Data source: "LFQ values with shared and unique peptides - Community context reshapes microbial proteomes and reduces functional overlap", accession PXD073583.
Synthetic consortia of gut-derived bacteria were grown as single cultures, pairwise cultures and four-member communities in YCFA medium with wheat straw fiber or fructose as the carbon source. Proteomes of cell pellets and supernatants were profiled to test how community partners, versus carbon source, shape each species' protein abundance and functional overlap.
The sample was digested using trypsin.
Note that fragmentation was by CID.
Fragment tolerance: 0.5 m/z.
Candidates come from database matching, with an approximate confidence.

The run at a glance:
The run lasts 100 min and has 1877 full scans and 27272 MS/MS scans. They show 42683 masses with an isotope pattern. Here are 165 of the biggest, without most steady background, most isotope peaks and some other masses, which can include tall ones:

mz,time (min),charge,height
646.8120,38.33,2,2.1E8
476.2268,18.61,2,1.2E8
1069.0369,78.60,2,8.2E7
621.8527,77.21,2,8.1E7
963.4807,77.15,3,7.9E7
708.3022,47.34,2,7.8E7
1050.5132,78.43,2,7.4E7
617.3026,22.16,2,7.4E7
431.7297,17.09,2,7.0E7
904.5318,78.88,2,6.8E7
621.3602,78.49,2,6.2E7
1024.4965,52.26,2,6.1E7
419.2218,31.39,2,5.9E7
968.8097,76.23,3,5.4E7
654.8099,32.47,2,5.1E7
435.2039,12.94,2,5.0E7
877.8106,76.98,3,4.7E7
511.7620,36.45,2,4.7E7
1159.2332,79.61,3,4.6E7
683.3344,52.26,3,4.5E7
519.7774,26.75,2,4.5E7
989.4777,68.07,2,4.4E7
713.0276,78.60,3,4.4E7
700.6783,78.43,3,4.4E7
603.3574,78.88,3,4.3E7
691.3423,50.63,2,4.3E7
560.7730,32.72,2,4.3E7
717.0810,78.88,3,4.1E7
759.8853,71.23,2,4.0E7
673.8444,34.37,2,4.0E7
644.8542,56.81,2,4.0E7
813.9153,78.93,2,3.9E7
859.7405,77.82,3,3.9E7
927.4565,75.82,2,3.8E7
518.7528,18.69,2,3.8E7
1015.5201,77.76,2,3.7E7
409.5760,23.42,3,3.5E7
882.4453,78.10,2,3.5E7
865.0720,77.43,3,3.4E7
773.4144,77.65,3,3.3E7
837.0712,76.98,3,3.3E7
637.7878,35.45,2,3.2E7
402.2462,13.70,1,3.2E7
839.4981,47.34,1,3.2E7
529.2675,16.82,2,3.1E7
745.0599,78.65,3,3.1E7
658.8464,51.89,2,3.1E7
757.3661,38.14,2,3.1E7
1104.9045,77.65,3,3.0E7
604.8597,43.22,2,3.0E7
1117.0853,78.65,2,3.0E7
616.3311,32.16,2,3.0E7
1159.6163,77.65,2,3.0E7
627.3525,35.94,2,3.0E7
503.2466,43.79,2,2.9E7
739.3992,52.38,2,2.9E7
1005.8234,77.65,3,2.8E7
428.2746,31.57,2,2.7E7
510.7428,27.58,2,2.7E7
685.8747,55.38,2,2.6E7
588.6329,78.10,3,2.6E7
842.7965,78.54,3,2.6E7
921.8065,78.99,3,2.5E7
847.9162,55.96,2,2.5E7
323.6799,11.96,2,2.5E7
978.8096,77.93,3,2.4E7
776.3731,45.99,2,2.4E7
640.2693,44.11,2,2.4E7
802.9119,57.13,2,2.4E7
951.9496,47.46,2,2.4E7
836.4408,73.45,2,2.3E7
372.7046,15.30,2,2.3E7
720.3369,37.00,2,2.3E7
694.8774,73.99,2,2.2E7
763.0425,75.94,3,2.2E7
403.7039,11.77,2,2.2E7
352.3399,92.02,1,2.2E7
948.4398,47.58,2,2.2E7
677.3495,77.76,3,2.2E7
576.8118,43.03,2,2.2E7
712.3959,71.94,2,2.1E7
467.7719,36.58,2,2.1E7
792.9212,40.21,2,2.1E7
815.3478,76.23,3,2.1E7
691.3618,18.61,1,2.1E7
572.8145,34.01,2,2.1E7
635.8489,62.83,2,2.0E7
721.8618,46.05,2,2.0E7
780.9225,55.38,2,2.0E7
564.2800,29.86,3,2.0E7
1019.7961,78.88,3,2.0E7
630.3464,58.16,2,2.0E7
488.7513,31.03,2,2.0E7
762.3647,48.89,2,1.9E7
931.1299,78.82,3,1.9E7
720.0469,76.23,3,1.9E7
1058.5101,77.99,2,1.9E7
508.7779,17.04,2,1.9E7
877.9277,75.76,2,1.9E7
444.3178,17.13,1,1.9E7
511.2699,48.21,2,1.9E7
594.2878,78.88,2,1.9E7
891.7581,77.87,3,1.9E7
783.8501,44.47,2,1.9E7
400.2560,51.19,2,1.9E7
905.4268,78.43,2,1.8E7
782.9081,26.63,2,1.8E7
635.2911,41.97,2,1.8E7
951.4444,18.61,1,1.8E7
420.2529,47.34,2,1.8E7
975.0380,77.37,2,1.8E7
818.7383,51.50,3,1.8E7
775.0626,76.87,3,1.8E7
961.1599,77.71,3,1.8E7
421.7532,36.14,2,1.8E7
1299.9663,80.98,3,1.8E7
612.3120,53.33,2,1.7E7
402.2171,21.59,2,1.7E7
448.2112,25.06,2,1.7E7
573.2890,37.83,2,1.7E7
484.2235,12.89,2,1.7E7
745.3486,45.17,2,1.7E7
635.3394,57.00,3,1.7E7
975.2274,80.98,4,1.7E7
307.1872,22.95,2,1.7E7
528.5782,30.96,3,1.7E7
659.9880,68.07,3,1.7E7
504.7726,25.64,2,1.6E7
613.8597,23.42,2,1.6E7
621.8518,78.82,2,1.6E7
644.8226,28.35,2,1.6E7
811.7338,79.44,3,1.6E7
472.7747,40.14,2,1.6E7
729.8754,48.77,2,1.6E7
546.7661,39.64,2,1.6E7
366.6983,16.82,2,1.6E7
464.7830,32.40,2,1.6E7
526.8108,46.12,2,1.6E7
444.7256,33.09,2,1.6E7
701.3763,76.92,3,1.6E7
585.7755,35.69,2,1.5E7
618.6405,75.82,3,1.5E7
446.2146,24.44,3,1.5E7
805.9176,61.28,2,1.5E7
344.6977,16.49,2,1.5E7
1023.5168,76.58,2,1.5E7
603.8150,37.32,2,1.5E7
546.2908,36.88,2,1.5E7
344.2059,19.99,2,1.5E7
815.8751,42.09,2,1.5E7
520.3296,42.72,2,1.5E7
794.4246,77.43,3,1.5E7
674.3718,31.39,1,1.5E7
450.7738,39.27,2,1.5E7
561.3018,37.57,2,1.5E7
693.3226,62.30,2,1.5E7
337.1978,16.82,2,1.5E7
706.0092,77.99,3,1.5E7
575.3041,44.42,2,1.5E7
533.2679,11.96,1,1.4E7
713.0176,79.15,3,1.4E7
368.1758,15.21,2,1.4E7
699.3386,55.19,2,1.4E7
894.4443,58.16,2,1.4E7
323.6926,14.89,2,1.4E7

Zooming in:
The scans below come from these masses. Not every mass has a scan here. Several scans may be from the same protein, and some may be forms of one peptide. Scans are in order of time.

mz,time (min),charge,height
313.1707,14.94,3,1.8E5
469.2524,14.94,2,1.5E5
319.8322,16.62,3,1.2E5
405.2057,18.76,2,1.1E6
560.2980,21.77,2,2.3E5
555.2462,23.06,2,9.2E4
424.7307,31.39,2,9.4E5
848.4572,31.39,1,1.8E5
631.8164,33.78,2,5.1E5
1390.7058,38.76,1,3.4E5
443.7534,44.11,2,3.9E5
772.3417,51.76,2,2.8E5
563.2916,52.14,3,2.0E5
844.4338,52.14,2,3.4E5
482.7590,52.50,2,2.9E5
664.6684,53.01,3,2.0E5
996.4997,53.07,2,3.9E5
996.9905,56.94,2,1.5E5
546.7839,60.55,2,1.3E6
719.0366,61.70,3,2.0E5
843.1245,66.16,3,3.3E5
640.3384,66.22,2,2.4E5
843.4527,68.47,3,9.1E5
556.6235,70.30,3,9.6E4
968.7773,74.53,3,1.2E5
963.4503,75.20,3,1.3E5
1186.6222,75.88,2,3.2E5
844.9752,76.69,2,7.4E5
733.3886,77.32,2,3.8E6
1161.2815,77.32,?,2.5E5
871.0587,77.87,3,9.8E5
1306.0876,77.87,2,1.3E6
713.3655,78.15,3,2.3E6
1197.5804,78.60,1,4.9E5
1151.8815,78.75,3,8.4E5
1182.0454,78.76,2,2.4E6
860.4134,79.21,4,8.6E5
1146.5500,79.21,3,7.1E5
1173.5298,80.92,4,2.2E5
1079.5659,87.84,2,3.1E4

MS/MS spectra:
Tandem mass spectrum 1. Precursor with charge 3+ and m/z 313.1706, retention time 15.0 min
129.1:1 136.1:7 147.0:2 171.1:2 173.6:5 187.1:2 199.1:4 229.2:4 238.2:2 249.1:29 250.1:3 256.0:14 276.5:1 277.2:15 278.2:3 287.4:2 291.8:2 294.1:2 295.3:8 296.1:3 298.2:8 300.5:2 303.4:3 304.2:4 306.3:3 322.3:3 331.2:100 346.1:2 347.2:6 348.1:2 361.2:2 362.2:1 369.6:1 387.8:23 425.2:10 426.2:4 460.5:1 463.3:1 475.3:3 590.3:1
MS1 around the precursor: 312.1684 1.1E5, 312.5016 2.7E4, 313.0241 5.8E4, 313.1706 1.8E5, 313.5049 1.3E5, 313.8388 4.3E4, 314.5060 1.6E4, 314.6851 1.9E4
Candidate: YIADEAKK
Assignment confidence: confident, 99%
Source protein: UDP-N-acetylmuramoyl-tripeptide--D-alanyl-D-alanine ligase (murF, A0A1M5Z744, Butyrivibrio fibrisolvens)
What each peak is: 147.0 -> y1, 173.6 -> y3++, 475.3 -> y4, 238.2 -> y4++, 331.2 -> y6++, 277.2 -> b2, 249.1 -> a2

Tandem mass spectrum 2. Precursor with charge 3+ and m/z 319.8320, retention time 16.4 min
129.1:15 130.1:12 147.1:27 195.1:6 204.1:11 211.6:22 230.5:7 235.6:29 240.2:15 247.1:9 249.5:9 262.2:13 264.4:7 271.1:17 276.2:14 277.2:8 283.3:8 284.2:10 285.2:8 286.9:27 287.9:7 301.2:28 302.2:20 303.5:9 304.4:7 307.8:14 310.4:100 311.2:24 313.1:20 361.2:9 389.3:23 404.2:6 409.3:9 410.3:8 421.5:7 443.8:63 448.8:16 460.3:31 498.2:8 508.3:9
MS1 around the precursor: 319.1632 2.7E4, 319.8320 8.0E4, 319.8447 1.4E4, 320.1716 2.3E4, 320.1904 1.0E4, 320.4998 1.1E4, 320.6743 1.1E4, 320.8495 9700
Candidate: ASHAMALEK
Assignment confidence: likely, 80%
Source protein: UDP-N-acetylmuramoyl-tripeptide--D-alanyl-D-alanine ligase (murF, A0A1M5Z744, Butyrivibrio fibrisolvens), if the peptide is right
What each peak is: 147.1 -> y1, 276.2 -> y2, 389.3 -> y3, 195.1 -> y3++, 460.3 -> y4, 230.5 -> y4++, 443.8 -> y8++, 498.2 -> b5, 129.1 -> y1-H2O

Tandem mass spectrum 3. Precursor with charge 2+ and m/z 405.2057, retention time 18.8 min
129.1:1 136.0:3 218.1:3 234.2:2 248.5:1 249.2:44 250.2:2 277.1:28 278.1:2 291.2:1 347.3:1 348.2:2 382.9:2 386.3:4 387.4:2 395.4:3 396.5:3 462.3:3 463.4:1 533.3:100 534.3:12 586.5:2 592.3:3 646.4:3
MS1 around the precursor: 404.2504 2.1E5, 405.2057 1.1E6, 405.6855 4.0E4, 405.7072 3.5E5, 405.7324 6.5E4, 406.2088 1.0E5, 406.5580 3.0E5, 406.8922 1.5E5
Candidate: YIADEAK
Assignment confidence: confident, 99%
Source protein: UDP-N-acetylmuramoyl-tripeptide--D-alanyl-D-alanine ligase (murF, A0A1M5Z744, Butyrivibrio fibrisolvens)
What each peak is: 218.1 -> y2, 462.3 -> y4, 533.3 -> y5, 646.4 -> y6, 277.1 -> b2, 348.2 -> b3, 592.3 -> b5, 129.1 -> y1-H2O, 249.2 -> a2, 534.3 -> y5 M+1

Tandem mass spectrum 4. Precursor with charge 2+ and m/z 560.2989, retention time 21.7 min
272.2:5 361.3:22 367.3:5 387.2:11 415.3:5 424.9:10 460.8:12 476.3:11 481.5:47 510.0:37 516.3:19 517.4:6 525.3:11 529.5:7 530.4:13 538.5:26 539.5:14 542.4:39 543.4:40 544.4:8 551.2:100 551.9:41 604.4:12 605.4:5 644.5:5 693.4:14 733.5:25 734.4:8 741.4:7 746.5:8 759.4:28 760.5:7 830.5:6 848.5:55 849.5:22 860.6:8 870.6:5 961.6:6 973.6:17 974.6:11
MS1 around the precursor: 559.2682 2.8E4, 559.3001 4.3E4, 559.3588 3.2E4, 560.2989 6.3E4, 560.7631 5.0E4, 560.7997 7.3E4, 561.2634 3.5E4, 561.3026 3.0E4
Candidate: TGIDEKDTIK
Assignment confidence: confident, 99%
Source protein: UDP-N-acetylmuramoyl-tripeptide--D-alanyl-D-alanine ligase (murF, A0A1M5Z744, Butyrivibrio fibrisolvens)
What each peak is: 361.3 -> y3, 476.3 -> y4, 604.4 -> y5, 733.5 -> y6, 367.3 -> y6++, 848.5 -> y7, 424.9 -> y7++, 961.6 -> y8, 481.5 -> y8++, 510.0 -> y9++, 272.2 -> b3, 387.2 -> b4, 516.3 -> b5, 644.5 -> b6, 759.4 -> b7, 860.6 -> b8, 973.6 -> b9, 830.5 -> y7-H2O, 741.4 -> b7-H2O, 551.2 -> precursor-H2O++, 517.4 -> b5 M+1, 605.4 -> y5 M+1, 734.4 -> y6 M+1, 760.5 -> b7 M+1, 849.5 -> y7 M+1, 974.6 -> b9 M+1

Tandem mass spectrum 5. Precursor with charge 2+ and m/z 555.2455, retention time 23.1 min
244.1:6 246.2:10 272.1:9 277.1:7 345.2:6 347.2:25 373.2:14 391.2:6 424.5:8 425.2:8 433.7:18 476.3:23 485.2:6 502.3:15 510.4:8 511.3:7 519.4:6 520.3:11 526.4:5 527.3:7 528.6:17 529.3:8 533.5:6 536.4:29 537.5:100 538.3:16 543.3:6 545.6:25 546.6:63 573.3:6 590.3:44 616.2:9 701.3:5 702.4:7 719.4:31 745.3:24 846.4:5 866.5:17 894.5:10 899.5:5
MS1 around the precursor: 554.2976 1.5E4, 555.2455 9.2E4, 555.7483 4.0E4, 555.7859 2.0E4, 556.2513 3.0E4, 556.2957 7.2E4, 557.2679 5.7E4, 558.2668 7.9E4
Candidate: ENFENETAR
Assignment confidence: confident, 99%
Source protein: histidine kinase (SAMN02745229_00570, A0A1M5TEM0, Butyrivibrio fibrisolvens)
What each peak is: 246.2 -> y2, 347.2 -> y3, 476.3 -> y4, 590.3 -> y5, 719.4 -> y6, 866.5 -> y7, 433.7 -> y7++, 244.1 -> b2, 391.2 -> b3, 520.3 -> b4, 573.3 -> y5-NH3, 701.3 -> y6-H2O, 702.4 -> y6-NH3, 373.2 -> b3-H2O, 502.3 -> b4-H2O, 616.2 -> b5-H2O, 745.3 -> b6-H2O, 846.4 -> b7-H2O, 546.6 -> precursor-H2O++

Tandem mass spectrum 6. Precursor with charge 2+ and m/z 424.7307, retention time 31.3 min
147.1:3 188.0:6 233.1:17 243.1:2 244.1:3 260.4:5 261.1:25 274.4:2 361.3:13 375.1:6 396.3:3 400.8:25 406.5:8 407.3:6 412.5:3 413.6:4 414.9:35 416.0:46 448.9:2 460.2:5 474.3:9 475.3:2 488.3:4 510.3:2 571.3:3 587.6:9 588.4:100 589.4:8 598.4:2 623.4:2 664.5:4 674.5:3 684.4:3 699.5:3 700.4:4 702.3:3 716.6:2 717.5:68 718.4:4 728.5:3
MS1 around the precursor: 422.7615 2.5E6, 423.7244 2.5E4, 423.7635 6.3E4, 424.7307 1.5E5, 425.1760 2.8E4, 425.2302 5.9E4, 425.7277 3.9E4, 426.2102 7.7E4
Candidate: MENITLK
Assignment confidence: confident, 99%
Source protein: UDP-N-acetylmuramoyl-tripeptide--D-alanyl-D-alanine ligase (murF, A0A1M5Z744, Butyrivibrio fibrisolvens)
What each peak is: 147.1 -> y1, 361.3 -> y3, 474.3 -> y4, 588.4 -> y5, 717.5 -> y6, 261.1 -> b2, 375.1 -> b3, 488.3 -> b4, 702.3 -> b6, 699.5 -> y6-H2O, 700.4 -> y6-NH3, 243.1 -> b2-H2O, 684.4 -> b6-H2O, 233.1 -> a2, 460.2 -> a4, 416.0 -> precursor-H2O++, 475.3 -> y4 M+1, 718.4 -> y6 M+1

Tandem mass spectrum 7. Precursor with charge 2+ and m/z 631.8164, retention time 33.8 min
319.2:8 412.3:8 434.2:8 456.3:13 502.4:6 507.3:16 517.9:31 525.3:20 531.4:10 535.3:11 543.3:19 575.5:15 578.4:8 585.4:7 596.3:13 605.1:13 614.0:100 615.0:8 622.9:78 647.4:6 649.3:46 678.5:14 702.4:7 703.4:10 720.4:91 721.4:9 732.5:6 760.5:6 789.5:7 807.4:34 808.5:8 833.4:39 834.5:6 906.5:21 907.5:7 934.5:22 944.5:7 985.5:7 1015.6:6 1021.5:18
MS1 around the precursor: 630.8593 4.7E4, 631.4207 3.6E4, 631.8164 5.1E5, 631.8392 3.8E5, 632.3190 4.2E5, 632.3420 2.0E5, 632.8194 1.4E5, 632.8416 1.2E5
Candidate: AGLSTLANTDGSR
Assignment confidence: probable, 90%
Source protein: UDP-N-acetylmuramoyl-tripeptide--D-alanyl-D-alanine ligase (murF, A0A1M5Z744, Butyrivibrio fibrisolvens)
What each peak is: 319.2 -> y3, 434.2 -> y4, 535.3 -> y5, 649.3 -> y6, 720.4 -> y7, 833.4 -> y8, 934.5 -> y9, 1021.5 -> y10, 543.3 -> b6, 944.5 -> b10, 702.4 -> y7-H2O, 703.4 -> y7-NH3, 502.4 -> y10-H2O++, 412.3 -> b5-H2O, 525.3 -> b6-H2O, 596.3 -> y12++ or b7-H2O, 622.9 -> precursor-H2O++, 721.4 -> y7 M+1, 834.5 -> y8 M+1

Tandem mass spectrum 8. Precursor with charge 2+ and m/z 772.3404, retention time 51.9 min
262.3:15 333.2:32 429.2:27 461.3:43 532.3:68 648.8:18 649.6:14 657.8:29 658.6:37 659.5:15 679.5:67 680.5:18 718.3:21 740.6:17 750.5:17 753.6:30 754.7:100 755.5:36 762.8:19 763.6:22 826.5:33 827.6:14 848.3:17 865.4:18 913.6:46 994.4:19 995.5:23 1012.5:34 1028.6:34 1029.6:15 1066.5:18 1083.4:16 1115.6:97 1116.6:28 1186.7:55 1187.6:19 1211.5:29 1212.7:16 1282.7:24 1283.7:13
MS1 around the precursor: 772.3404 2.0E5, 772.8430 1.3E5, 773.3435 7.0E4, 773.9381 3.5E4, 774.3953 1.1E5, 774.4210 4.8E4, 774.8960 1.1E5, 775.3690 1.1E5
Candidate: DNQASDSFFAQASR
Assignment confidence: confident, 99%
Source protein: histidine kinase (SAMN02745229_00570, A0A1M5TEM0, Butyrivibrio fibrisolvens)
What each peak is: 262.3 -> y2, 333.2 -> y3, 461.3 -> y4, 532.3 -> y5, 679.5 -> y6, 826.5 -> y7, 913.6 -> y8, 1028.6 -> y9, 1115.6 -> y10, 1186.7 -> y11, 429.2 -> b4, 718.3 -> b7, 865.4 -> b8, 1012.5 -> b9, 1083.4 -> b10, 1211.5 -> b11, 1282.7 -> b12, 848.3 -> b8-NH3, 994.4 -> b9-H2O, 995.5 -> b9-NH3, 1066.5 -> b10-NH3, 763.6 -> precursor-H2O++, 680.5 -> y6 M+1, 827.6 -> y7 M+1, 1029.6 -> y9 M+1, 1116.6 -> y10 M+1, 1187.6 -> y11 M+1, 1212.7 -> b11 M+1, 1283.7 -> b12 M+1

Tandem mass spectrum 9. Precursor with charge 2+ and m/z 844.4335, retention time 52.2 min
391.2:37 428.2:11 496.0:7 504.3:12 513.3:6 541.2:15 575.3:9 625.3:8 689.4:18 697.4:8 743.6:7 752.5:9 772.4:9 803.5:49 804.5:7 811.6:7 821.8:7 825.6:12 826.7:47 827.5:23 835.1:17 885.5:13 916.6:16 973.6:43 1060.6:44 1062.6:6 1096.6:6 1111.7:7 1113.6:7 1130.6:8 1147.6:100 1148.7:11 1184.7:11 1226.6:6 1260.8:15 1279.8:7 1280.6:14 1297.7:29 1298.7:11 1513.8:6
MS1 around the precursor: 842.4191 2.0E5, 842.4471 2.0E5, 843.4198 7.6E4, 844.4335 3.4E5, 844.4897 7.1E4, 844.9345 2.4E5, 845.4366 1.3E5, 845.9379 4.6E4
Candidate: ALNEISSGLNNAISER
Assignment confidence: confident, 99%
Source protein: histidine kinase (SAMN02745229_00570, A0A1M5TEM0, Butyrivibrio fibrisolvens)
What each peak is: 391.2 -> y3, 504.3 -> y4, 575.3 -> y5, 689.4 -> y6, 803.5 -> y7, 916.6 -> y8, 973.6 -> y9, 1060.6 -> y10, 1147.6 -> y11, 1260.8 -> y12, 752.5 -> y14++, 428.2 -> b4, 541.2 -> b5, 772.4 -> b8, 885.5 -> b9, 1113.6 -> b11, 1184.7 -> b12, 1297.7 -> b13, 1513.8 -> b15, 1130.6 -> y11-NH3, 743.6 -> y14-H2O++, 697.4 -> b7-H2O, 1096.6 -> b11-NH3, 1279.8 -> b13-H2O, 1280.6 -> b13-NH3, 513.3 -> a5, 804.5 -> y7 M+1, 1148.7 -> y11 M+1, 1298.7 -> b13 M+1

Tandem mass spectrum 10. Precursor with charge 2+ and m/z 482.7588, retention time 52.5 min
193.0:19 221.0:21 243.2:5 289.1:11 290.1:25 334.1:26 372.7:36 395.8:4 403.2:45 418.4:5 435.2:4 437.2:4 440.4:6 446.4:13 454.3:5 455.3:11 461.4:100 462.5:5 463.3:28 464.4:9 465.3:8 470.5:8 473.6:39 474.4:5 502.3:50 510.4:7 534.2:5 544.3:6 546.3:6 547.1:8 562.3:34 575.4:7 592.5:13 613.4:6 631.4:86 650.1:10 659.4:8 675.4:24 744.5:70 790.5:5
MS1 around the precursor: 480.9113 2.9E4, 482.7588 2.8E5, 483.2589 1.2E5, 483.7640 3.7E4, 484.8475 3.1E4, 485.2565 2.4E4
Candidate: GYLEVLDR
Assignment confidence: confident, 99%
Source protein: histidine kinase (SAMN02745229_00570, A0A1M5TEM0, Butyrivibrio fibrisolvens)
What each peak is: 290.1 -> y2, 403.2 -> y3, 502.3 -> y4, 631.4 -> y5, 744.5 -> y6, 372.7 -> y6++, 454.3 -> y7++, 221.0 -> b2, 334.1 -> b3, 463.3 -> b4, 562.3 -> b5, 675.4 -> b6, 790.5 -> b7, 613.4 -> y5-H2O, 544.3 -> b5-H2O, 193.0 -> a2, 435.2 -> a4, 473.6 -> precursor-H2O++, 464.4 -> b4 M+1

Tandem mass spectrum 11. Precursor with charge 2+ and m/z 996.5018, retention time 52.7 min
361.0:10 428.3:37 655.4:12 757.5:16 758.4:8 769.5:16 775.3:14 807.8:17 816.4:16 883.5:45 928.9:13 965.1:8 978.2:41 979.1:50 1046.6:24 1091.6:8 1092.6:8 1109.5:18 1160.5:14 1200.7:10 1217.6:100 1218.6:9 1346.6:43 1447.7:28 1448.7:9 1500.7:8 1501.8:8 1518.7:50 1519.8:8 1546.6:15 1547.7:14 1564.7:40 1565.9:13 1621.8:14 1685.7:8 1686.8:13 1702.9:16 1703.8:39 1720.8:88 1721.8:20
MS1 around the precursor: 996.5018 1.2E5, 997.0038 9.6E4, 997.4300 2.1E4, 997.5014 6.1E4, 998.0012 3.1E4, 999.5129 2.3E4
Candidate: FNVIATEGNYNNNIGVPR
Assignment confidence: confident, 99%
Source protein: UDP-N-acetylmuramoyl-tripeptide--D-alanyl-D-alanine ligase (murF, A0A1M5Z744, Butyrivibrio fibrisolvens)
What each peak is: 428.3 -> y4, 655.4 -> y6, 769.5 -> y7, 883.5 -> y8, 1046.6 -> y9, 1160.5 -> y10, 1217.6 -> y11, 1346.6 -> y12, 1447.7 -> y13, 1518.7 -> y14, 816.4 -> y15++, 361.0 -> b3, 775.3 -> b7, 1109.5 -> b10, 1564.7 -> b14, 1621.8 -> b15, 1720.8 -> b16, 1500.7 -> y14-H2O, 1501.8 -> y14-NH3, 757.5 -> b7-H2O, 1091.6 -> b10-H2O, 1702.9 -> b16-H2O, 1703.8 -> b16-NH3, 1218.6 -> y11 M+1, 1448.7 -> y13 M+1, 1519.8 -> y14 M+1, 1721.8 -> b16 M+1

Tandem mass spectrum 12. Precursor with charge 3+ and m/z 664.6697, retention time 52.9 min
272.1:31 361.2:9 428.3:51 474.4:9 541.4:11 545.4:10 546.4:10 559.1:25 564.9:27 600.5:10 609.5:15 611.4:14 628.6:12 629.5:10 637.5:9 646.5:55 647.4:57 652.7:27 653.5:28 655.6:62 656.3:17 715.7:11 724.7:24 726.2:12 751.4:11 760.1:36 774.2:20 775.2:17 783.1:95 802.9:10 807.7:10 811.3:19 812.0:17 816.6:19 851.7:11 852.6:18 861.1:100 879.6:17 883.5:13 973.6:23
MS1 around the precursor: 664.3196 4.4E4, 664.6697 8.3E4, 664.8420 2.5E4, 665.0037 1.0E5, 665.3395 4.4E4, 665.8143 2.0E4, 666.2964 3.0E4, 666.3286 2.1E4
The same neutral mass as scan 11, in a different charge state and at about the same time. Recurring here: scan 11's b3, y4, y6, y8 and y15++.
Candidate: FNVIATEGNYNNNIGVPR
Assignment confidence: confident, 99%
Source protein: UDP-N-acetylmuramoyl-tripeptide--D-alanyl-D-alanine ligase (murF, A0A1M5Z744, Butyrivibrio fibrisolvens)
What each peak is: 272.1 -> y2, 428.3 -> y4, 541.4 -> y5, 655.6 -> y6, 883.5 -> y8, 609.5 -> y11++, 724.7 -> y13++, 760.1 -> y14++, 816.6 -> y15++, 361.2 -> b3, 474.4 -> b4, 545.4 -> b5, 646.5 -> b6, 726.2 -> b13++, 783.1 -> b14++, 861.1 -> b16++, 637.5 -> y6-H2O, 546.4 -> b10-H2O++

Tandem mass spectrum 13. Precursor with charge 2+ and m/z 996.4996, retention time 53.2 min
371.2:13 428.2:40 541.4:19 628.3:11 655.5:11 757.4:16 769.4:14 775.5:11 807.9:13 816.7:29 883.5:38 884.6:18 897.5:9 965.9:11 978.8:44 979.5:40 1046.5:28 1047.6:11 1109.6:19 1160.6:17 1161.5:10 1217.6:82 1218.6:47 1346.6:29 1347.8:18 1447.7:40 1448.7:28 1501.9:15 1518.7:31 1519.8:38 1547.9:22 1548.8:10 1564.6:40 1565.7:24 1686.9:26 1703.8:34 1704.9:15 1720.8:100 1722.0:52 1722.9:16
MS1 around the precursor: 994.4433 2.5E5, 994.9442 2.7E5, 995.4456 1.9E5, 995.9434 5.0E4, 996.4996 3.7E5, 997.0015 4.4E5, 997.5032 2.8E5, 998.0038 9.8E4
The same neutral mass as scan 12, at another charge and at about the same time. The peaks in common include scan 12's y4, y5, y6, y8 and y15++.
Candidate: FNVIATEGNYNNNIGVPR
Assignment confidence: confident, 99%
Source protein: UDP-N-acetylmuramoyl-tripeptide--D-alanyl-D-alanine ligase (murF, A0A1M5Z744, Butyrivibrio fibrisolvens)
What each peak is: 371.2 -> y3, 428.2 -> y4, 541.4 -> y5, 655.5 -> y6, 769.4 -> y7, 883.5 -> y8, 1046.5 -> y9, 1160.6 -> y10, 1217.6 -> y11, 1346.6 -> y12, 1447.7 -> y13, 1518.7 -> y14, 816.7 -> y15++, 775.5 -> b7, 1109.6 -> b10, 1564.6 -> b14, 1720.8 -> b16, 628.3 -> b6-H2O, 757.4 -> b7-H2O, 884.6 -> y8 M+1, 1047.6 -> y9 M+1, 1161.5 -> y10 M+1, 1218.6 -> y11 M+1, 1347.8 -> y12 M+1, 1448.7 -> y13 M+1, 1565.7 -> b14 M+1, 1722.0 -> b16 M+1

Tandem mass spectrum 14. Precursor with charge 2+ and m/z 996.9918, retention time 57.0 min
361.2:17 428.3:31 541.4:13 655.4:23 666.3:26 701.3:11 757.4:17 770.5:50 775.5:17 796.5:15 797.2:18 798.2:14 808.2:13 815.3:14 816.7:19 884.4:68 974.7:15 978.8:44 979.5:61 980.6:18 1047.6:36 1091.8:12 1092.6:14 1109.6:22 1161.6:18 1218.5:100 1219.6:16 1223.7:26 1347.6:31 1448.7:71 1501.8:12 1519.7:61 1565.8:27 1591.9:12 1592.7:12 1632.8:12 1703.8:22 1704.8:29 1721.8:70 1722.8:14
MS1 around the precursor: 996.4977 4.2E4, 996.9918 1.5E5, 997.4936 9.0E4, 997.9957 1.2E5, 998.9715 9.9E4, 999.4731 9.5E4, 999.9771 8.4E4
Against scan 11, this peptide measures about 0.98 Da heavier. Recurring here: that scan's b3, b7, b10, y4 and y6.
Candidate: FNVIATEGNYNN[Deamidated]NIGVPR
Assignment confidence: probable, 85%
Could also be: FNVIATEGNYNNN[Deamidated]IGVPR [unlikely, 15%]
Source protein: UDP-N-acetylmuramoyl-tripeptide--D-alanyl-D-alanine ligase (murF, A0A1M5Z744, Butyrivibrio fibrisolvens)
What each peak is, assuming the first: 428.3 -> y4, 541.4 -> y5, 655.4 -> y6, 770.5 -> y7, 884.4 -> y8, 1047.6 -> y9, 1161.6 -> y10, 1218.5 -> y11, 1347.6 -> y12, 1448.7 -> y13, 1519.7 -> y14, 1632.8 -> y15, 361.2 -> b3, 775.5 -> b7, 1109.6 -> b10, 1223.7 -> b11, 1565.8 -> b14, 1721.8 -> b16, 1501.8 -> y14-H2O, 808.2 -> y15-H2O++, 757.4 -> b7-H2O, 815.3 -> b8-NH3, 1703.8 -> b16-H2O, 1704.8 -> b16-NH3, 1219.6 -> y11 M+1, 1722.8 -> b16 M+1

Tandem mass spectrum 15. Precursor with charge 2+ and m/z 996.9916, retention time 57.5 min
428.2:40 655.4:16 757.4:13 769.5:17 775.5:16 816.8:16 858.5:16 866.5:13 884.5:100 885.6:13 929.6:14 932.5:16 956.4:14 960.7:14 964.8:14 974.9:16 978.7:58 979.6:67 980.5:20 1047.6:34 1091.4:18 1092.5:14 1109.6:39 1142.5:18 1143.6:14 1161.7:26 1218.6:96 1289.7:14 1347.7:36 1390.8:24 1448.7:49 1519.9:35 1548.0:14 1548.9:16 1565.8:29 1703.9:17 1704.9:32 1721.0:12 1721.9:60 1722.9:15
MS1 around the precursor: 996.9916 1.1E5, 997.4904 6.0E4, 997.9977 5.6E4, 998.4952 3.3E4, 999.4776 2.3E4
Same precursor as scan 14. A modification may sit on another residue here, which would move the fragments between the two sites. The peaks in common include that scan's y6, y8, y9, y10, y11, y12, y13 and y14.
Candidate: FNVIATEGNYN[Deamidated]NNIGVPR
Assignment confidence: probable, 85%
Could also be: FNVIATEGNYNN[Deamidated]NIGVPR [unlikely, 15%]
Source protein: UDP-N-acetylmuramoyl-tripeptide--D-alanyl-D-alanine ligase (murF, A0A1M5Z744, Butyrivibrio fibrisolvens)
What each peak is, assuming the first: 428.2 -> y4, 655.4 -> y6, 769.5 -> y7, 884.5 -> y8, 1047.6 -> y9, 1161.7 -> y10, 1218.6 -> y11, 1347.7 -> y12, 1448.7 -> y13, 1519.9 -> y14, 775.5 -> b7, 1109.6 -> b10, 1565.8 -> b14, 1721.9 -> b16, 757.4 -> b7-H2O, 1548.9 -> b14-NH3, 1703.9 -> b16-H2O, 866.5 -> y8-H2O or y16++, 885.6 -> y8 M+1, 1722.9 -> b16 M+1

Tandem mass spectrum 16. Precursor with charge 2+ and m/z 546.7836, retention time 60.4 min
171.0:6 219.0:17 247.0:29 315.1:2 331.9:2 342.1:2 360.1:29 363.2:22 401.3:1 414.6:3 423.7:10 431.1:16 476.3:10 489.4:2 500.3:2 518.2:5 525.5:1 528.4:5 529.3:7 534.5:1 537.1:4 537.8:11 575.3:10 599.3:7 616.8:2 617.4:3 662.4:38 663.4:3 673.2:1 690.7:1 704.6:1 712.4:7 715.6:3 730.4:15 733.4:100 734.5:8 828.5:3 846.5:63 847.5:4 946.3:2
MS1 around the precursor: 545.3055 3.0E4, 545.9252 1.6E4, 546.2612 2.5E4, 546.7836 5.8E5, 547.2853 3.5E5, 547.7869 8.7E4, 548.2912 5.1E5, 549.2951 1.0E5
Candidate: DMIASVLSEK
Assignment confidence: confident, 99%
Source protein: UDP-N-acetylmuramoyl-tripeptide--D-alanyl-D-alanine ligase (murF, A0A1M5Z744, Butyrivibrio fibrisolvens)
What each peak is: 363.2 -> y3, 476.3 -> y4, 575.3 -> y5, 662.4 -> y6, 733.4 -> y7, 846.5 -> y8, 423.7 -> y8++, 489.4 -> y9++, 247.0 -> b2, 360.1 -> b3, 431.1 -> b4, 518.2 -> b5, 617.4 -> b6, 730.4 -> b7, 828.5 -> y8-H2O, 599.3 -> b6-H2O, 712.4 -> b7-H2O, 219.0 -> a2, 537.8 -> precursor-H2O++, 663.4 -> y6 M+1, 734.5 -> y7 M+1, 847.5 -> y8 M+1

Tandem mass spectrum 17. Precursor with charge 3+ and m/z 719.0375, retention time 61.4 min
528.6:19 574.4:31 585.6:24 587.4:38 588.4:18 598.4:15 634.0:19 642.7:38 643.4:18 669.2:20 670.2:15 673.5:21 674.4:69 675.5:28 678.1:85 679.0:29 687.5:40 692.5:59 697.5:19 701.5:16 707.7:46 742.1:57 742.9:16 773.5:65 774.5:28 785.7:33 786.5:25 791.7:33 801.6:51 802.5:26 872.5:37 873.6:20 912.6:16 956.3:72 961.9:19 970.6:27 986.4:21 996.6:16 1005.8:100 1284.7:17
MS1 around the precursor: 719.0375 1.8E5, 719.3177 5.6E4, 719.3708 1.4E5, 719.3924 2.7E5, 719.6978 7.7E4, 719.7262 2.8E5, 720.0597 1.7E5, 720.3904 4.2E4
Candidate: MDGHSFVNPALNAGAVGAIVSK
Assignment confidence: probable, 90%
Source protein: UDP-N-acetylmuramoyl-tripeptide--D-alanyl-D-alanine ligase (murF, A0A1M5Z744, Butyrivibrio fibrisolvens)
What each peak is: 574.4 -> y6, 673.5 -> y7, 801.6 -> y9, 872.5 -> y10, 642.7 -> b12++, 678.1 -> b13++, 742.1 -> b15++, 791.7 -> b16++, 961.9 -> b20++, 697.5 -> b14-H2O++, 585.6 -> b11++ or y13++, 802.5 -> y9 M+1, 873.6 -> y10 M+1

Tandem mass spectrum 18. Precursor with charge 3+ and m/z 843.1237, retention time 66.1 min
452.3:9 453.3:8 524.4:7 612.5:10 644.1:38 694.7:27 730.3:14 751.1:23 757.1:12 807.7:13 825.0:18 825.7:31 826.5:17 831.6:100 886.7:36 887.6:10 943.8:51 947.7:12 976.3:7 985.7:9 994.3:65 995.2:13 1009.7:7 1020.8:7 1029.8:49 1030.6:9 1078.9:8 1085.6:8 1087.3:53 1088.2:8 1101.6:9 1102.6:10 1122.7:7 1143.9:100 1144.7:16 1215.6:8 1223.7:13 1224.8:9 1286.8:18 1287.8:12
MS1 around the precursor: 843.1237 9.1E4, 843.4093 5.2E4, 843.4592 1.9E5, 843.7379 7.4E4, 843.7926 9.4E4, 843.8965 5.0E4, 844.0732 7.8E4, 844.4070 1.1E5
Candidate: QILDATNGTLLTPEISEDTIVKR
Assignment confidence: confident, 99%
Source protein: UDP-N-acetylmuramoyl-tripeptide--D-alanyl-D-alanine ligase (murF, A0A1M5Z744, Butyrivibrio fibrisolvens)
What each peak is: 1286.8 -> y11, 644.1 -> y11++, 694.7 -> y12++, 751.1 -> y13++, 807.7 -> y14++, 886.7 -> y16++, 943.8 -> y17++, 994.3 -> y18++, 1029.8 -> y19++, 1087.3 -> y20++, 1143.9 -> y21++, 452.3 -> b4-H2O, 524.4 -> b5-NH3, 1009.7 -> b10-H2O, 1122.7 -> b11-H2O, 1223.7 -> b12-H2O, 612.5 -> b12-H2O++, 825.7 -> b16-H2O++, 947.7 -> y8 or b18-H2O++, 1224.8 -> b12-H2O M+1, 1287.8 -> y11 M+1

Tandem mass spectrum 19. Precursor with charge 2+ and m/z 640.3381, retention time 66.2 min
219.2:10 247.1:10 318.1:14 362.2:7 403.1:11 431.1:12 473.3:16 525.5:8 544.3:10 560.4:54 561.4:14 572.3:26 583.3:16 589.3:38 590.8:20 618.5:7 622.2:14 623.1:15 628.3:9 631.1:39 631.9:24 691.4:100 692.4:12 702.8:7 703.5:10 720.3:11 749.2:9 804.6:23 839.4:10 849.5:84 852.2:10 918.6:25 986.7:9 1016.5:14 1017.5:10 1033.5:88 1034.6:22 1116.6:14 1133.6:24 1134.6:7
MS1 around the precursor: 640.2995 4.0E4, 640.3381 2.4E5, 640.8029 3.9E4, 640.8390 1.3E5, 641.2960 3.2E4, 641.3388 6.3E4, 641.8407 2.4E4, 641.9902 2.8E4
Candidate: VFDNLMSNIVK
Assignment confidence: confident, 99%
Source protein: histidine kinase (SAMN02745229_00570, A0A1M5TEM0, Butyrivibrio fibrisolvens)
What each peak is: 473.3 -> y4, 560.4 -> y5, 691.4 -> y6, 804.6 -> y7, 918.6 -> y8, 1033.5 -> y9, 590.8 -> y10++, 247.1 -> b2, 362.2 -> b3, 589.3 -> b5, 720.3 -> b6, 1034.6 -> b9, 1133.6 -> b10, 572.3 -> b5-NH3, 1116.6 -> b10-NH3, 219.2 -> a2, 1016.5 -> b9-H2O or y9-NH3, 631.1 -> precursor-H2O++, 561.4 -> y5 M+1, 692.4 -> y6 M+1, 1134.6 -> b10 M+1

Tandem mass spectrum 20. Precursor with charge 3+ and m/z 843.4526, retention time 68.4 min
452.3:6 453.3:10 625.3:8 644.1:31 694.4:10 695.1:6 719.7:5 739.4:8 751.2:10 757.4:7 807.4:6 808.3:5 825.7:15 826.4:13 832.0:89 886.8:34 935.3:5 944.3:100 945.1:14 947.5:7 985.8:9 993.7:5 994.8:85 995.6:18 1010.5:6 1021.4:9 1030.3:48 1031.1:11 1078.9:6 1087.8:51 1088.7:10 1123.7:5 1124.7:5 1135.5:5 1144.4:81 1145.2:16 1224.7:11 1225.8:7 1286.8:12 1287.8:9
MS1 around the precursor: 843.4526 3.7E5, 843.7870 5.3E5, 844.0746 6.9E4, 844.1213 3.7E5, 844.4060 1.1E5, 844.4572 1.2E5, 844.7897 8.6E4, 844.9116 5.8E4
Against scan 18, the neutral mass is about 0.99 Da heavier. The peaks in common include scan 18's y11++, y12++, y13++, y14++, y16++, y18++, y19++ and y21++.
Candidate: QILDATN[Deamidated]GTLLTPEISEDTIVKR
Assignment confidence: probable, 95%
Source protein: UDP-N-acetylmuramoyl-tripeptide--D-alanyl-D-alanine ligase (murF, A0A1M5Z744, Butyrivibrio fibrisolvens)
What each peak is: 947.5 -> y8, 1286.8 -> y11, 644.1 -> y11++, 694.4 -> y12++, 751.2 -> y13++, 807.4 -> y14++, 886.8 -> y16++, 944.3 -> y17++, 994.8 -> y18++, 1030.3 -> y19++, 1087.8 -> y20++, 1144.4 -> y21++, 757.4 -> b7, 985.8 -> y18-H2O++, 452.3 -> b4-H2O, 453.3 -> b4-NH3, 625.3 -> b6-NH3, 739.4 -> b7-H2O, 1010.5 -> b10-H2O, 1123.7 -> b11-H2O, 1224.7 -> b12-H2O, 826.4 -> b16-H2O++ or b16-NH3++, 1021.4 -> y19-H2O++ or y19-NH3++, 1225.8 -> b12-H2O M+1, 1287.8 -> y11 M+1

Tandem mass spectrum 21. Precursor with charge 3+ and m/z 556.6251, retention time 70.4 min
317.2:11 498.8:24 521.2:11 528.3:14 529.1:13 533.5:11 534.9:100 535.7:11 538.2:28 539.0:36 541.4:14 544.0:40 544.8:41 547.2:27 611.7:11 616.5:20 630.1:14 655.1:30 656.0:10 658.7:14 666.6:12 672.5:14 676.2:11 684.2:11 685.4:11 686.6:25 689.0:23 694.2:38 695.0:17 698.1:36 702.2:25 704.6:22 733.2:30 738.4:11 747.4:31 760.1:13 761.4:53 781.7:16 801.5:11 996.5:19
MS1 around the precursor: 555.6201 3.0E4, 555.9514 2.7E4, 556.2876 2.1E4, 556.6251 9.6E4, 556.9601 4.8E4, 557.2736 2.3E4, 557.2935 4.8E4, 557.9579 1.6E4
Candidate: KLDMSYEEIIEGIK
Assignment confidence: probable, 95%
Source protein: UDP-N-acetylmuramoyl-tripeptide--D-alanyl-D-alanine ligase (murF, A0A1M5Z744, Butyrivibrio fibrisolvens)
What each peak is: 317.2 -> y3, 672.5 -> y6, 801.5 -> y7, 738.4 -> b6, 996.5 -> b8, 498.8 -> b8++, 611.7 -> b10++, 676.2 -> b11++, 761.4 -> b13++, 541.4 -> y5-H2O, 547.2 -> y9++ or a5

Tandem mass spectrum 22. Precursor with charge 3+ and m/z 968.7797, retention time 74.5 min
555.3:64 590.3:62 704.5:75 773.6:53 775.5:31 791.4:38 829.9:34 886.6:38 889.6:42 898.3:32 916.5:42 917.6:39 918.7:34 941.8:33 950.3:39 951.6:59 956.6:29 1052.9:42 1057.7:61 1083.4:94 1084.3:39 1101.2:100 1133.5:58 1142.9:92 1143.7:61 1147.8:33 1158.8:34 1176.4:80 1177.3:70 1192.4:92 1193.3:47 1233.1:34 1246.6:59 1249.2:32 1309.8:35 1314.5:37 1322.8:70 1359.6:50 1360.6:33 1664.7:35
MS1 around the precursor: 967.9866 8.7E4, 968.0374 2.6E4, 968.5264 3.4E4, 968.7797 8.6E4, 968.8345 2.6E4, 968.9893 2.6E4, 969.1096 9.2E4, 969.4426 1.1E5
Candidate: M[Oxidation]ETWNLGN[Deamidated]GIIIYNDTYNANPQSMK
Assignment confidence: likely, 75%
Source protein: UDP-N-acetylmuramoyl-tripeptide--D-alanyl-D-alanine ligase (murF, A0A1M5Z744, Butyrivibrio fibrisolvens), if the peptide is right
What each peak is: 590.3 -> y5, 704.5 -> y6, 775.5 -> y7, 889.6 -> y8, 773.6 -> y13++, 829.9 -> y14++, 886.6 -> y15++, 1057.7 -> y19++, 791.4 -> b6, 1133.5 -> b10, 1246.6 -> b11, 1359.6 -> b12, 1101.2 -> b19++, 1314.5 -> b23++ or y23++, 1360.6 -> b12 M+1

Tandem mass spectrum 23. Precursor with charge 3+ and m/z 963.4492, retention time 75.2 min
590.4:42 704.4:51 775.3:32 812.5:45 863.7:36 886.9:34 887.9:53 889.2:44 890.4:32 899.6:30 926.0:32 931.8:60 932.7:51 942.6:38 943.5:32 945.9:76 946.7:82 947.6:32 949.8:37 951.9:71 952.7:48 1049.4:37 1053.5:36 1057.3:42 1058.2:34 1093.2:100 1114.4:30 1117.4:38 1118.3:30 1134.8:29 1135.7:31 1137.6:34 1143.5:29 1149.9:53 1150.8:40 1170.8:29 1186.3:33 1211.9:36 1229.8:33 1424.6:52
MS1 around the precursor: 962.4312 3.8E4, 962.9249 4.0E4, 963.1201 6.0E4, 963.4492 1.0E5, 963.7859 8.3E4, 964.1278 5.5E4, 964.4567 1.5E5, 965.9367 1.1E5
Candidate: METWNLGNGIIIYNDTYN[Deamidated]ANPQSMK
Assignment confidence: possible, 60%
Could also be: METWNLGNGIIIYN[Deamidated]DTYNANPQSMK [unlikely, 15%]; METWNLGN[Deamidated]GIIIYNDTYNANPQSMK [unlikely, 5%]
Source protein: UDP-N-acetylmuramoyl-tripeptide--D-alanyl-D-alanine ligase (murF, A0A1M5Z744, Butyrivibrio fibrisolvens)
What each peak is, assuming the first: 590.4 -> y5, 704.4 -> y6, 1053.5 -> y9, 886.9 -> y15++, 1114.4 -> y20++, 946.7 -> b8, 1229.8 -> b11, 1093.2 -> b19++, 1149.9 -> b20++, 775.3 -> y7 or b6, 1057.3 -> y19++ or b18++, 947.6 -> b8 M+1

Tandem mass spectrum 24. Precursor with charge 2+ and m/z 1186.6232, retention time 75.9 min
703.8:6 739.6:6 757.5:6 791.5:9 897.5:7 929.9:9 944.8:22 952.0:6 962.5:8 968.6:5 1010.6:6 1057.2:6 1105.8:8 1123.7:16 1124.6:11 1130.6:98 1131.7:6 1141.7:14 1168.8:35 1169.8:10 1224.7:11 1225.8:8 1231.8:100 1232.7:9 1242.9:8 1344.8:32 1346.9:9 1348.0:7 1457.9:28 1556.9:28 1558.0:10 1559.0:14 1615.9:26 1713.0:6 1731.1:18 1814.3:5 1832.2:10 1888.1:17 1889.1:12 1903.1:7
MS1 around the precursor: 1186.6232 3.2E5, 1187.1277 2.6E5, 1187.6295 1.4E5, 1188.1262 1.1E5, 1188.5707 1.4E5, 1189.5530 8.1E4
Against scan 20, this peptide measures about 156.10 Da lighter. Recurring here: that scan's b7. Moved by the same mass, divided by the ion's charge: that scan's y8 to 791.5 (y7 here), y11 to 1130.6 (y10 here), y19++ to 952.0 (y18++ here).
Candidate: QILDATN[Deamidated]GTLLTPEISEDTIVK
Assignment confidence: probable, 90%
Source protein: UDP-N-acetylmuramoyl-tripeptide--D-alanyl-D-alanine ligase (murF, A0A1M5Z744, Butyrivibrio fibrisolvens)
What each peak is: 791.5 -> y7, 1130.6 -> y10, 1231.8 -> y11, 1344.8 -> y12, 1457.9 -> y13, 1559.0 -> y14, 1615.9 -> y15, 1731.1 -> y16, 1832.2 -> y17, 1903.1 -> y18, 952.0 -> y18++, 757.5 -> b7, 1141.7 -> b11, 1242.9 -> b12, 1713.0 -> y16-H2O, 1814.3 -> y17-H2O, 1057.2 -> y20-H2O++, 739.6 -> b7-H2O, 897.5 -> b9-H2O, 1010.6 -> b10-H2O, 1123.7 -> b11-H2O, 1224.7 -> b12-H2O, 1124.6 -> b11-H2O M+1, 1131.7 -> y10 M+1, 1232.7 -> y11 M+1

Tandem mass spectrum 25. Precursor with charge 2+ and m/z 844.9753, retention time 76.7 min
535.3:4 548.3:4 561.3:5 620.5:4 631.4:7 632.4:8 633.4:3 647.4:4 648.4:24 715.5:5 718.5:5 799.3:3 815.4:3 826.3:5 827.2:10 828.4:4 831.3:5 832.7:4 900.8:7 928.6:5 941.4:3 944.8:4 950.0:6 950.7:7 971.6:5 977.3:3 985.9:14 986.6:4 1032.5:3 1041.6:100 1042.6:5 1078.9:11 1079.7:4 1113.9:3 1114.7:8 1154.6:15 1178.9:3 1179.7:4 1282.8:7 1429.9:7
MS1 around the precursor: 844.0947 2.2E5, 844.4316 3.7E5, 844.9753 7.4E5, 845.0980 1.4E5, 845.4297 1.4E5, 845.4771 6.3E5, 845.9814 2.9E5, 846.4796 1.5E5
Candidate: MQFQIPIIAVTGSVGK
Assignment confidence: confident, 99%
Source protein: UDP-N-acetylmuramoyl-tripeptide--D-alanyl-D-alanine ligase (murF, A0A1M5Z744, Butyrivibrio fibrisolvens)
What each peak is: 548.3 -> y6, 647.4 -> y7, 718.5 -> y8, 1041.6 -> y11, 1154.6 -> y12, 1429.9 -> y14, 715.5 -> y14++, 535.3 -> b4, 648.4 -> b5, 971.6 -> b8, 1042.6 -> b9, 631.4 -> b5-NH3, 620.5 -> a5

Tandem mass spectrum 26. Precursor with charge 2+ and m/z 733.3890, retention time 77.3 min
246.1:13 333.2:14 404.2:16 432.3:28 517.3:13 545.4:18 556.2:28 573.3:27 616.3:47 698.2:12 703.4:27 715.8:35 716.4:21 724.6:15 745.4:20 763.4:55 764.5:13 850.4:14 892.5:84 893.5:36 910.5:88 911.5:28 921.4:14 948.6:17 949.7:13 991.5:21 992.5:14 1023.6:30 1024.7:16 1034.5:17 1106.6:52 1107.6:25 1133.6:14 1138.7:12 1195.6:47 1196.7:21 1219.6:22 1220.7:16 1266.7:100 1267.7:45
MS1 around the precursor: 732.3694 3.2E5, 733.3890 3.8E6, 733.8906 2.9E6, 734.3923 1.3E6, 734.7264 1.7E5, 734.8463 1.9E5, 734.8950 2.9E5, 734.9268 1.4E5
Candidate: AQAGDLFFAIVGEK
Assignment confidence: confident, 99%
Source protein: UDP-N-acetylmuramoyl-tripeptide--D-alanyl-D-alanine ligase (murF, A0A1M5Z744, Butyrivibrio fibrisolvens)
What each peak is: 333.2 -> y3, 432.3 -> y4, 545.4 -> y5, 616.3 -> y6, 763.4 -> y7, 910.5 -> y8, 1023.6 -> y9, 1138.7 -> y10, 1195.6 -> y11, 1266.7 -> y12, 698.2 -> y13++, 556.2 -> b6, 703.4 -> b7, 850.4 -> b8, 921.4 -> b9, 1034.5 -> b10, 1133.6 -> b11, 745.4 -> y7-H2O, 724.6 -> precursor-H2O++, 764.5 -> y7 M+1, 911.5 -> y8 M+1, 1024.7 -> y9 M+1, 1196.7 -> y11 M+1, 1267.7 -> y12 M+1

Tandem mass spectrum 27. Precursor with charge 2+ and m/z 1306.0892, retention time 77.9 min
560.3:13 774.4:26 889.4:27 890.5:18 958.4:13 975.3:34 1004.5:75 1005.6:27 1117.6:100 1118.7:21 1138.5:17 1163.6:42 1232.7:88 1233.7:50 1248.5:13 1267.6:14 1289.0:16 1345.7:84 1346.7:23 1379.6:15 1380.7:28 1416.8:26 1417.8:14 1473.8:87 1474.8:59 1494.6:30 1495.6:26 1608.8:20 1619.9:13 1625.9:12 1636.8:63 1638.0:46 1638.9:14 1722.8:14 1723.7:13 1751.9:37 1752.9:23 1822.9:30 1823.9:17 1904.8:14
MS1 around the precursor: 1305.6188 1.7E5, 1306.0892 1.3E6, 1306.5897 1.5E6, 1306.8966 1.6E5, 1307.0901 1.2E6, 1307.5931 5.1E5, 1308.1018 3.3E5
Candidate: WVGEDSDADYGALDIDDTLQDGLK
Assignment confidence: confident, 99%
Source protein: UDP-N-acetylmuramoyl-tripeptide--D-alanyl-D-alanine ligase (murF, A0A1M5Z744, Butyrivibrio fibrisolvens)
What each peak is: 560.3 -> y5, 774.4 -> y7, 889.4 -> y8, 1004.5 -> y9, 1117.6 -> y10, 1232.7 -> y11, 1345.7 -> y12, 1416.8 -> y13, 1473.8 -> y14, 1636.8 -> y15, 1751.9 -> y16, 1822.9 -> y17, 1163.6 -> y22++, 975.3 -> b9, 1138.5 -> b10, 1379.6 -> b13, 1494.6 -> b14, 1722.8 -> b16, 1248.5 -> b12-H2O, 890.5 -> y8 M+1, 1005.6 -> y9 M+1, 1118.7 -> y10 M+1, 1233.7 -> y11 M+1, 1346.7 -> y12 M+1, 1417.8 -> y13 M+1, 1474.8 -> y14 M+1, 1495.6 -> b14 M+1, 1638.0 -> y15 M+1, 1723.7 -> b16 M+1, 1752.9 -> y16 M+1, 1823.9 -> y17 M+1

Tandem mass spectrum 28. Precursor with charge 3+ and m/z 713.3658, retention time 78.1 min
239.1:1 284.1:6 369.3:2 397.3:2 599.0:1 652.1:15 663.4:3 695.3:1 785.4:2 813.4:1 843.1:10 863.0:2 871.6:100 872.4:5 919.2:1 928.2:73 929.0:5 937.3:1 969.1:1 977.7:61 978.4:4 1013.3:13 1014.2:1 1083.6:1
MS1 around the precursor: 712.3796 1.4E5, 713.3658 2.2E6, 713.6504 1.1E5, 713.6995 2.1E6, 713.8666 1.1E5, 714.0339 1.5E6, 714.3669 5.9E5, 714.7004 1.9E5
Candidate: IAVLGDMLELGDLEEDLHR
Assignment confidence: confident, 99%
Source protein: UDP-N-acetylmuramoyl-tripeptide--D-alanyl-D-alanine ligase (murF, A0A1M5Z744, Butyrivibrio fibrisolvens)
What each peak is: 1083.6 -> y9, 663.4 -> y11++, 843.1 -> y14++, 871.6 -> y15++, 928.2 -> y16++, 977.7 -> y17++, 1013.3 -> y18++, 284.1 -> b3, 397.3 -> b4, 813.4 -> b8, 652.1 -> y17+++ or y5-NH3

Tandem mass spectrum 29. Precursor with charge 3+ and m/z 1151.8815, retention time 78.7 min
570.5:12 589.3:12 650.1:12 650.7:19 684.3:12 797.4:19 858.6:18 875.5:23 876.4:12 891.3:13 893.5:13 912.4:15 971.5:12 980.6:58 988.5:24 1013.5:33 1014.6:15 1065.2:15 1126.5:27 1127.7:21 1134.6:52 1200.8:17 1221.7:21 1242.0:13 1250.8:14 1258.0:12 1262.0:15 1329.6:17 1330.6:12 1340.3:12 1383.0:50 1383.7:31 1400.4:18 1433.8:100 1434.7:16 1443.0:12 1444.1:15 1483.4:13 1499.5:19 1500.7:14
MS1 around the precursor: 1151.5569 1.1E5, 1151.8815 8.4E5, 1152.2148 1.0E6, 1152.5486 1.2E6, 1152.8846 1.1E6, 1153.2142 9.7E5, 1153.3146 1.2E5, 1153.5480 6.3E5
Candidate: GGLM[Oxidation]DVTSYDDAESAKDQLDSLLTDGAVIYFK
Assignment confidence: probable, 90%
Source protein: UDP-N-acetylmuramoyl-tripeptide--D-alanyl-D-alanine ligase (murF, A0A1M5Z744, Butyrivibrio fibrisolvens)
What each peak is: 570.5 -> y4, 797.4 -> y7, 912.4 -> y8, 1013.5 -> y9, 1126.5 -> y10, 1258.0 -> y23++, 1383.0 -> y25++, 589.3 -> b6, 1329.6 -> b25++, 1443.0 -> b28++, 1499.5 -> b29++, 1014.6 -> y9 M+1, 1127.7 -> y10 M+1

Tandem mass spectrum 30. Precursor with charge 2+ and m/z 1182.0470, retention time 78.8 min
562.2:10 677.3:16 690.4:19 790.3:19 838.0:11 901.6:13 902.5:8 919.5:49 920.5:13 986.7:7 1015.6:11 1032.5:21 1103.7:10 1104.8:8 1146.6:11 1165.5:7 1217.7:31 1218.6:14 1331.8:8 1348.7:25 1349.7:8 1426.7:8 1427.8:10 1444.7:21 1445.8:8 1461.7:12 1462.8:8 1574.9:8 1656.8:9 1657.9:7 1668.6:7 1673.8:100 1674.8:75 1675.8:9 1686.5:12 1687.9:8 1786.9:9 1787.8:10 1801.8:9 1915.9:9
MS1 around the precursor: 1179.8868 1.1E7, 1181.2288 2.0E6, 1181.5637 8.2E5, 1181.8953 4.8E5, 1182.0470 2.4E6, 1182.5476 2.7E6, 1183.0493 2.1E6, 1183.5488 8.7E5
Candidate: none found

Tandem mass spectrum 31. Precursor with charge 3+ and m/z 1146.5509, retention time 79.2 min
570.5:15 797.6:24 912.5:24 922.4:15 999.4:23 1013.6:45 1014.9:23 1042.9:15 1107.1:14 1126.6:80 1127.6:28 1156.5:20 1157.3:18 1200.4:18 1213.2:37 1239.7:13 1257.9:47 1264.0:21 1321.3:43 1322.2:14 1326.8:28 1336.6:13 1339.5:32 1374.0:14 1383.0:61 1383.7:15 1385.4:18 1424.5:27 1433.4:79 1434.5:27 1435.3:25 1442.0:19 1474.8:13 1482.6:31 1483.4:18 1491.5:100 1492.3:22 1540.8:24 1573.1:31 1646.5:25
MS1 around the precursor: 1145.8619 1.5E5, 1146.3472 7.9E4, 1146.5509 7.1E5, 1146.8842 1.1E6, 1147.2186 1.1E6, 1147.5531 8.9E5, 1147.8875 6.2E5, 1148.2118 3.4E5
Relative to scan 29, the neutral mass is about 15.99 Da lighter. Recurring here: that scan's y4, y7, y8, y9, y10, y23++ and y25++. Shifted by that mass, divided by the ion's charge: scan 29's b25++ to 1321.3, b29++ to 1491.5.
Candidate: GGLMDVTSYDDAESAKDQLDSLLTDGAVIYFK
Assignment confidence: confident, 99%
Source protein: UDP-N-acetylmuramoyl-tripeptide--D-alanyl-D-alanine ligase (murF, A0A1M5Z744, Butyrivibrio fibrisolvens)
What each peak is: 570.5 -> y4, 797.6 -> y7, 912.5 -> y8, 1013.6 -> y9, 1126.6 -> y10, 1239.7 -> y11, 1326.8 -> y12, 1442.0 -> y13, 1042.9 -> y19++, 1107.1 -> y20++, 1200.4 -> y22++, 1257.9 -> y23++, 1339.5 -> y24++, 1383.0 -> y25++, 922.4 -> y25+++, 1433.4 -> y26++, 1156.5 -> b22++, 1213.2 -> b23++, 1264.0 -> b24++, 1321.3 -> b25++, 1385.4 -> b27++, 1491.5 -> b29++, 1573.1 -> b30++, 1646.5 -> b31++, 1336.6 -> b13-H2O, 999.4 -> y18++ or b19++, 1482.6 -> y27++ or b29-H2O++, 1127.6 -> y10 M+1

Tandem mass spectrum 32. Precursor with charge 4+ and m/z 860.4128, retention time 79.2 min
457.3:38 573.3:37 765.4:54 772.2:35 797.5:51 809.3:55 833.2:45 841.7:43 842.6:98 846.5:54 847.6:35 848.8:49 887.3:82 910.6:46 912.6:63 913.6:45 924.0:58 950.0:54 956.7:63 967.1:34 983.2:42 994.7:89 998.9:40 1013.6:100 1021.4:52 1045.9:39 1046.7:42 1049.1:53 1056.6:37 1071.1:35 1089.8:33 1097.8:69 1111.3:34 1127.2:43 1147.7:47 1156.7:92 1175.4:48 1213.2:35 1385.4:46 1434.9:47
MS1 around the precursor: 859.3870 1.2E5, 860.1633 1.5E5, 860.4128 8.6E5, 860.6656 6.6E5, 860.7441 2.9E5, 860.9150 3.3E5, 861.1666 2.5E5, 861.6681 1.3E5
Candidate: GGLMDVTSYDDAESAKDQLDSLLTDGAVIYFK as its M+1 isotope
Assignment confidence: probable, 90%
Source protein: UDP-N-acetylmuramoyl-tripeptide--D-alanyl-D-alanine ligase (murF, A0A1M5Z744, Butyrivibrio fibrisolvens)
What each peak is: 457.3 -> y3, 797.5 -> y7, 912.6 -> y8, 1013.6 -> y9, 1071.1 -> y29+++, 573.3 -> b6, 1056.6 -> b20++, 1156.7 -> b22++, 1213.2 -> b23++, 1385.4 -> b27++, 1434.9 -> b28++, 998.9 -> b19++ or y18++, 913.6 -> y8 M+1

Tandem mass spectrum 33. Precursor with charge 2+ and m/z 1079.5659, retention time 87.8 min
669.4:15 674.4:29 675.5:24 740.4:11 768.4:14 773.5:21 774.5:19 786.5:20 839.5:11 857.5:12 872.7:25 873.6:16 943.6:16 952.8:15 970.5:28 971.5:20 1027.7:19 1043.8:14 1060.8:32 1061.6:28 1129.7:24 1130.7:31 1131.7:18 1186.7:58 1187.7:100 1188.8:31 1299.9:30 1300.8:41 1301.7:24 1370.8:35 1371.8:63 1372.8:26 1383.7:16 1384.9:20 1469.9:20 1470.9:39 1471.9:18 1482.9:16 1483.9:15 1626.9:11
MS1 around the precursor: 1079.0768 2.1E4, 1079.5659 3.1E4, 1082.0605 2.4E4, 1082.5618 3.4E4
Candidate: no confident match

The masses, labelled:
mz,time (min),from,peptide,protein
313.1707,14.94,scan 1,YIADEAKK,murF
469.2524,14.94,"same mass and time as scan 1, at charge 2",YIADEAKK,murF
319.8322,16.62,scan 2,ASHAMALEK (uncertain),"murF, if the peptide is right"
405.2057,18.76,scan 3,YIADEAK,murF
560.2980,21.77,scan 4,TGIDEKDTIK,murF
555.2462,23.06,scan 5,ENFENETAR,histidine kinase (A0A1M5TEM0)
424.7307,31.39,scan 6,MENITLK,murF
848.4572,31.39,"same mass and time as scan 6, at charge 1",MENITLK,murF
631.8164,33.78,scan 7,AGLSTLANTDGSR,murF
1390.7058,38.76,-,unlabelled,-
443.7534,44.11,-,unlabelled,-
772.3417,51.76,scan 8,DNQASDSFFAQASR,histidine kinase (A0A1M5TEM0)
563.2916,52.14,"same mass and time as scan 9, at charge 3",ALNEISSGLNNAISER,histidine kinase (A0A1M5TEM0)
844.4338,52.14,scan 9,ALNEISSGLNNAISER,histidine kinase (A0A1M5TEM0)
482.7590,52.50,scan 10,GYLEVLDR,histidine kinase (A0A1M5TEM0)
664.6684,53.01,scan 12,FNVIATEGNYNNNIGVPR,murF
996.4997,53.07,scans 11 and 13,FNVIATEGNYNNNIGVPR,murF
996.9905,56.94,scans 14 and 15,FNVIATEGNYN[Deamidated]NNIGVPR (site uncertain),murF
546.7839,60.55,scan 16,DMIASVLSEK,murF
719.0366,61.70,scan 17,MDGHSFVNPALNAGAVGAIVSK,murF
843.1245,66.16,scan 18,QILDATNGTLLTPEISEDTIVKR,murF
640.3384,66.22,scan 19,VFDNLMSNIVK,histidine kinase (A0A1M5TEM0)
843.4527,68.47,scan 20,QILDATN[Deamidated]GTLLTPEISEDTIVKR,murF
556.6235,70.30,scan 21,KLDMSYEEIIEGIK,murF
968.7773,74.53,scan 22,M[Oxidation]ETWNLGN[Deamidated]GIIIYNDTYNANPQSMK (uncertain),"murF, if the peptide is right"
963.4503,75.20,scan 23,METWNLGNGIIIYNDTYN[Deamidated]ANPQSMK (site uncertain),murF
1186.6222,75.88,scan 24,QILDATN[Deamidated]GTLLTPEISEDTIVK,murF
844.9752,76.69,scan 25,MQFQIPIIAVTGSVGK,murF
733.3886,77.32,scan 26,AQAGDLFFAIVGEK,murF
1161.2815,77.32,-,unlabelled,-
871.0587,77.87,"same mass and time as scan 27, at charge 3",WVGEDSDADYGALDIDDTLQDGLK,murF
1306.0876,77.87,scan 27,WVGEDSDADYGALDIDDTLQDGLK,murF
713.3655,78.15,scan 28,IAVLGDMLELGDLEEDLHR,murF
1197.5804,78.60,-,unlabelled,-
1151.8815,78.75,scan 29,GGLM[Oxidation]DVTSYDDAESAKDQLDSLLTDGAVIYFK,murF
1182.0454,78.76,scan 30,unlabelled,-
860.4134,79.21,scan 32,GGLMDVTSYDDAESAKDQLDSLLTDGAVIYFK as its M+1 isotope,murF
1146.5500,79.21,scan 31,GGLMDVTSYDDAESAKDQLDSLLTDGAVIYFK,murF
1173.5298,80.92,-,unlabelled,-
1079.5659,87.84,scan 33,unlabelled,-

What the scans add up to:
- Scans 1, 3, 4, 6, 7, 11, 12, 13, 14, 15, 16, 17, 18, 20, 21, 23, 24, 25, 26, 27, 28, 29, 31 and 32: 17 peptides of UDP-N-acetylmuramoyl-tripeptide--D-alanyl-D-alanine ligase (murF, A0A1M5Z744, Butyrivibrio fibrisolvens). These scans cover residues 1-30, 38-73, 103-118, 123-150, 248-271, 281-290, 311-324, 333-370, 372-390 and 413-452 of its 470 residues. Scans 2 and 22 may belong here too.
- Scans 5, 8, 9, 10 and 19: 5 peptides of histidine kinase (SAMN02745229_00570, A0A1M5TEM0, Butyrivibrio fibrisolvens). These scans cover residues 395-408, 641-656, 691-707 and 782-792 of its 890 residues.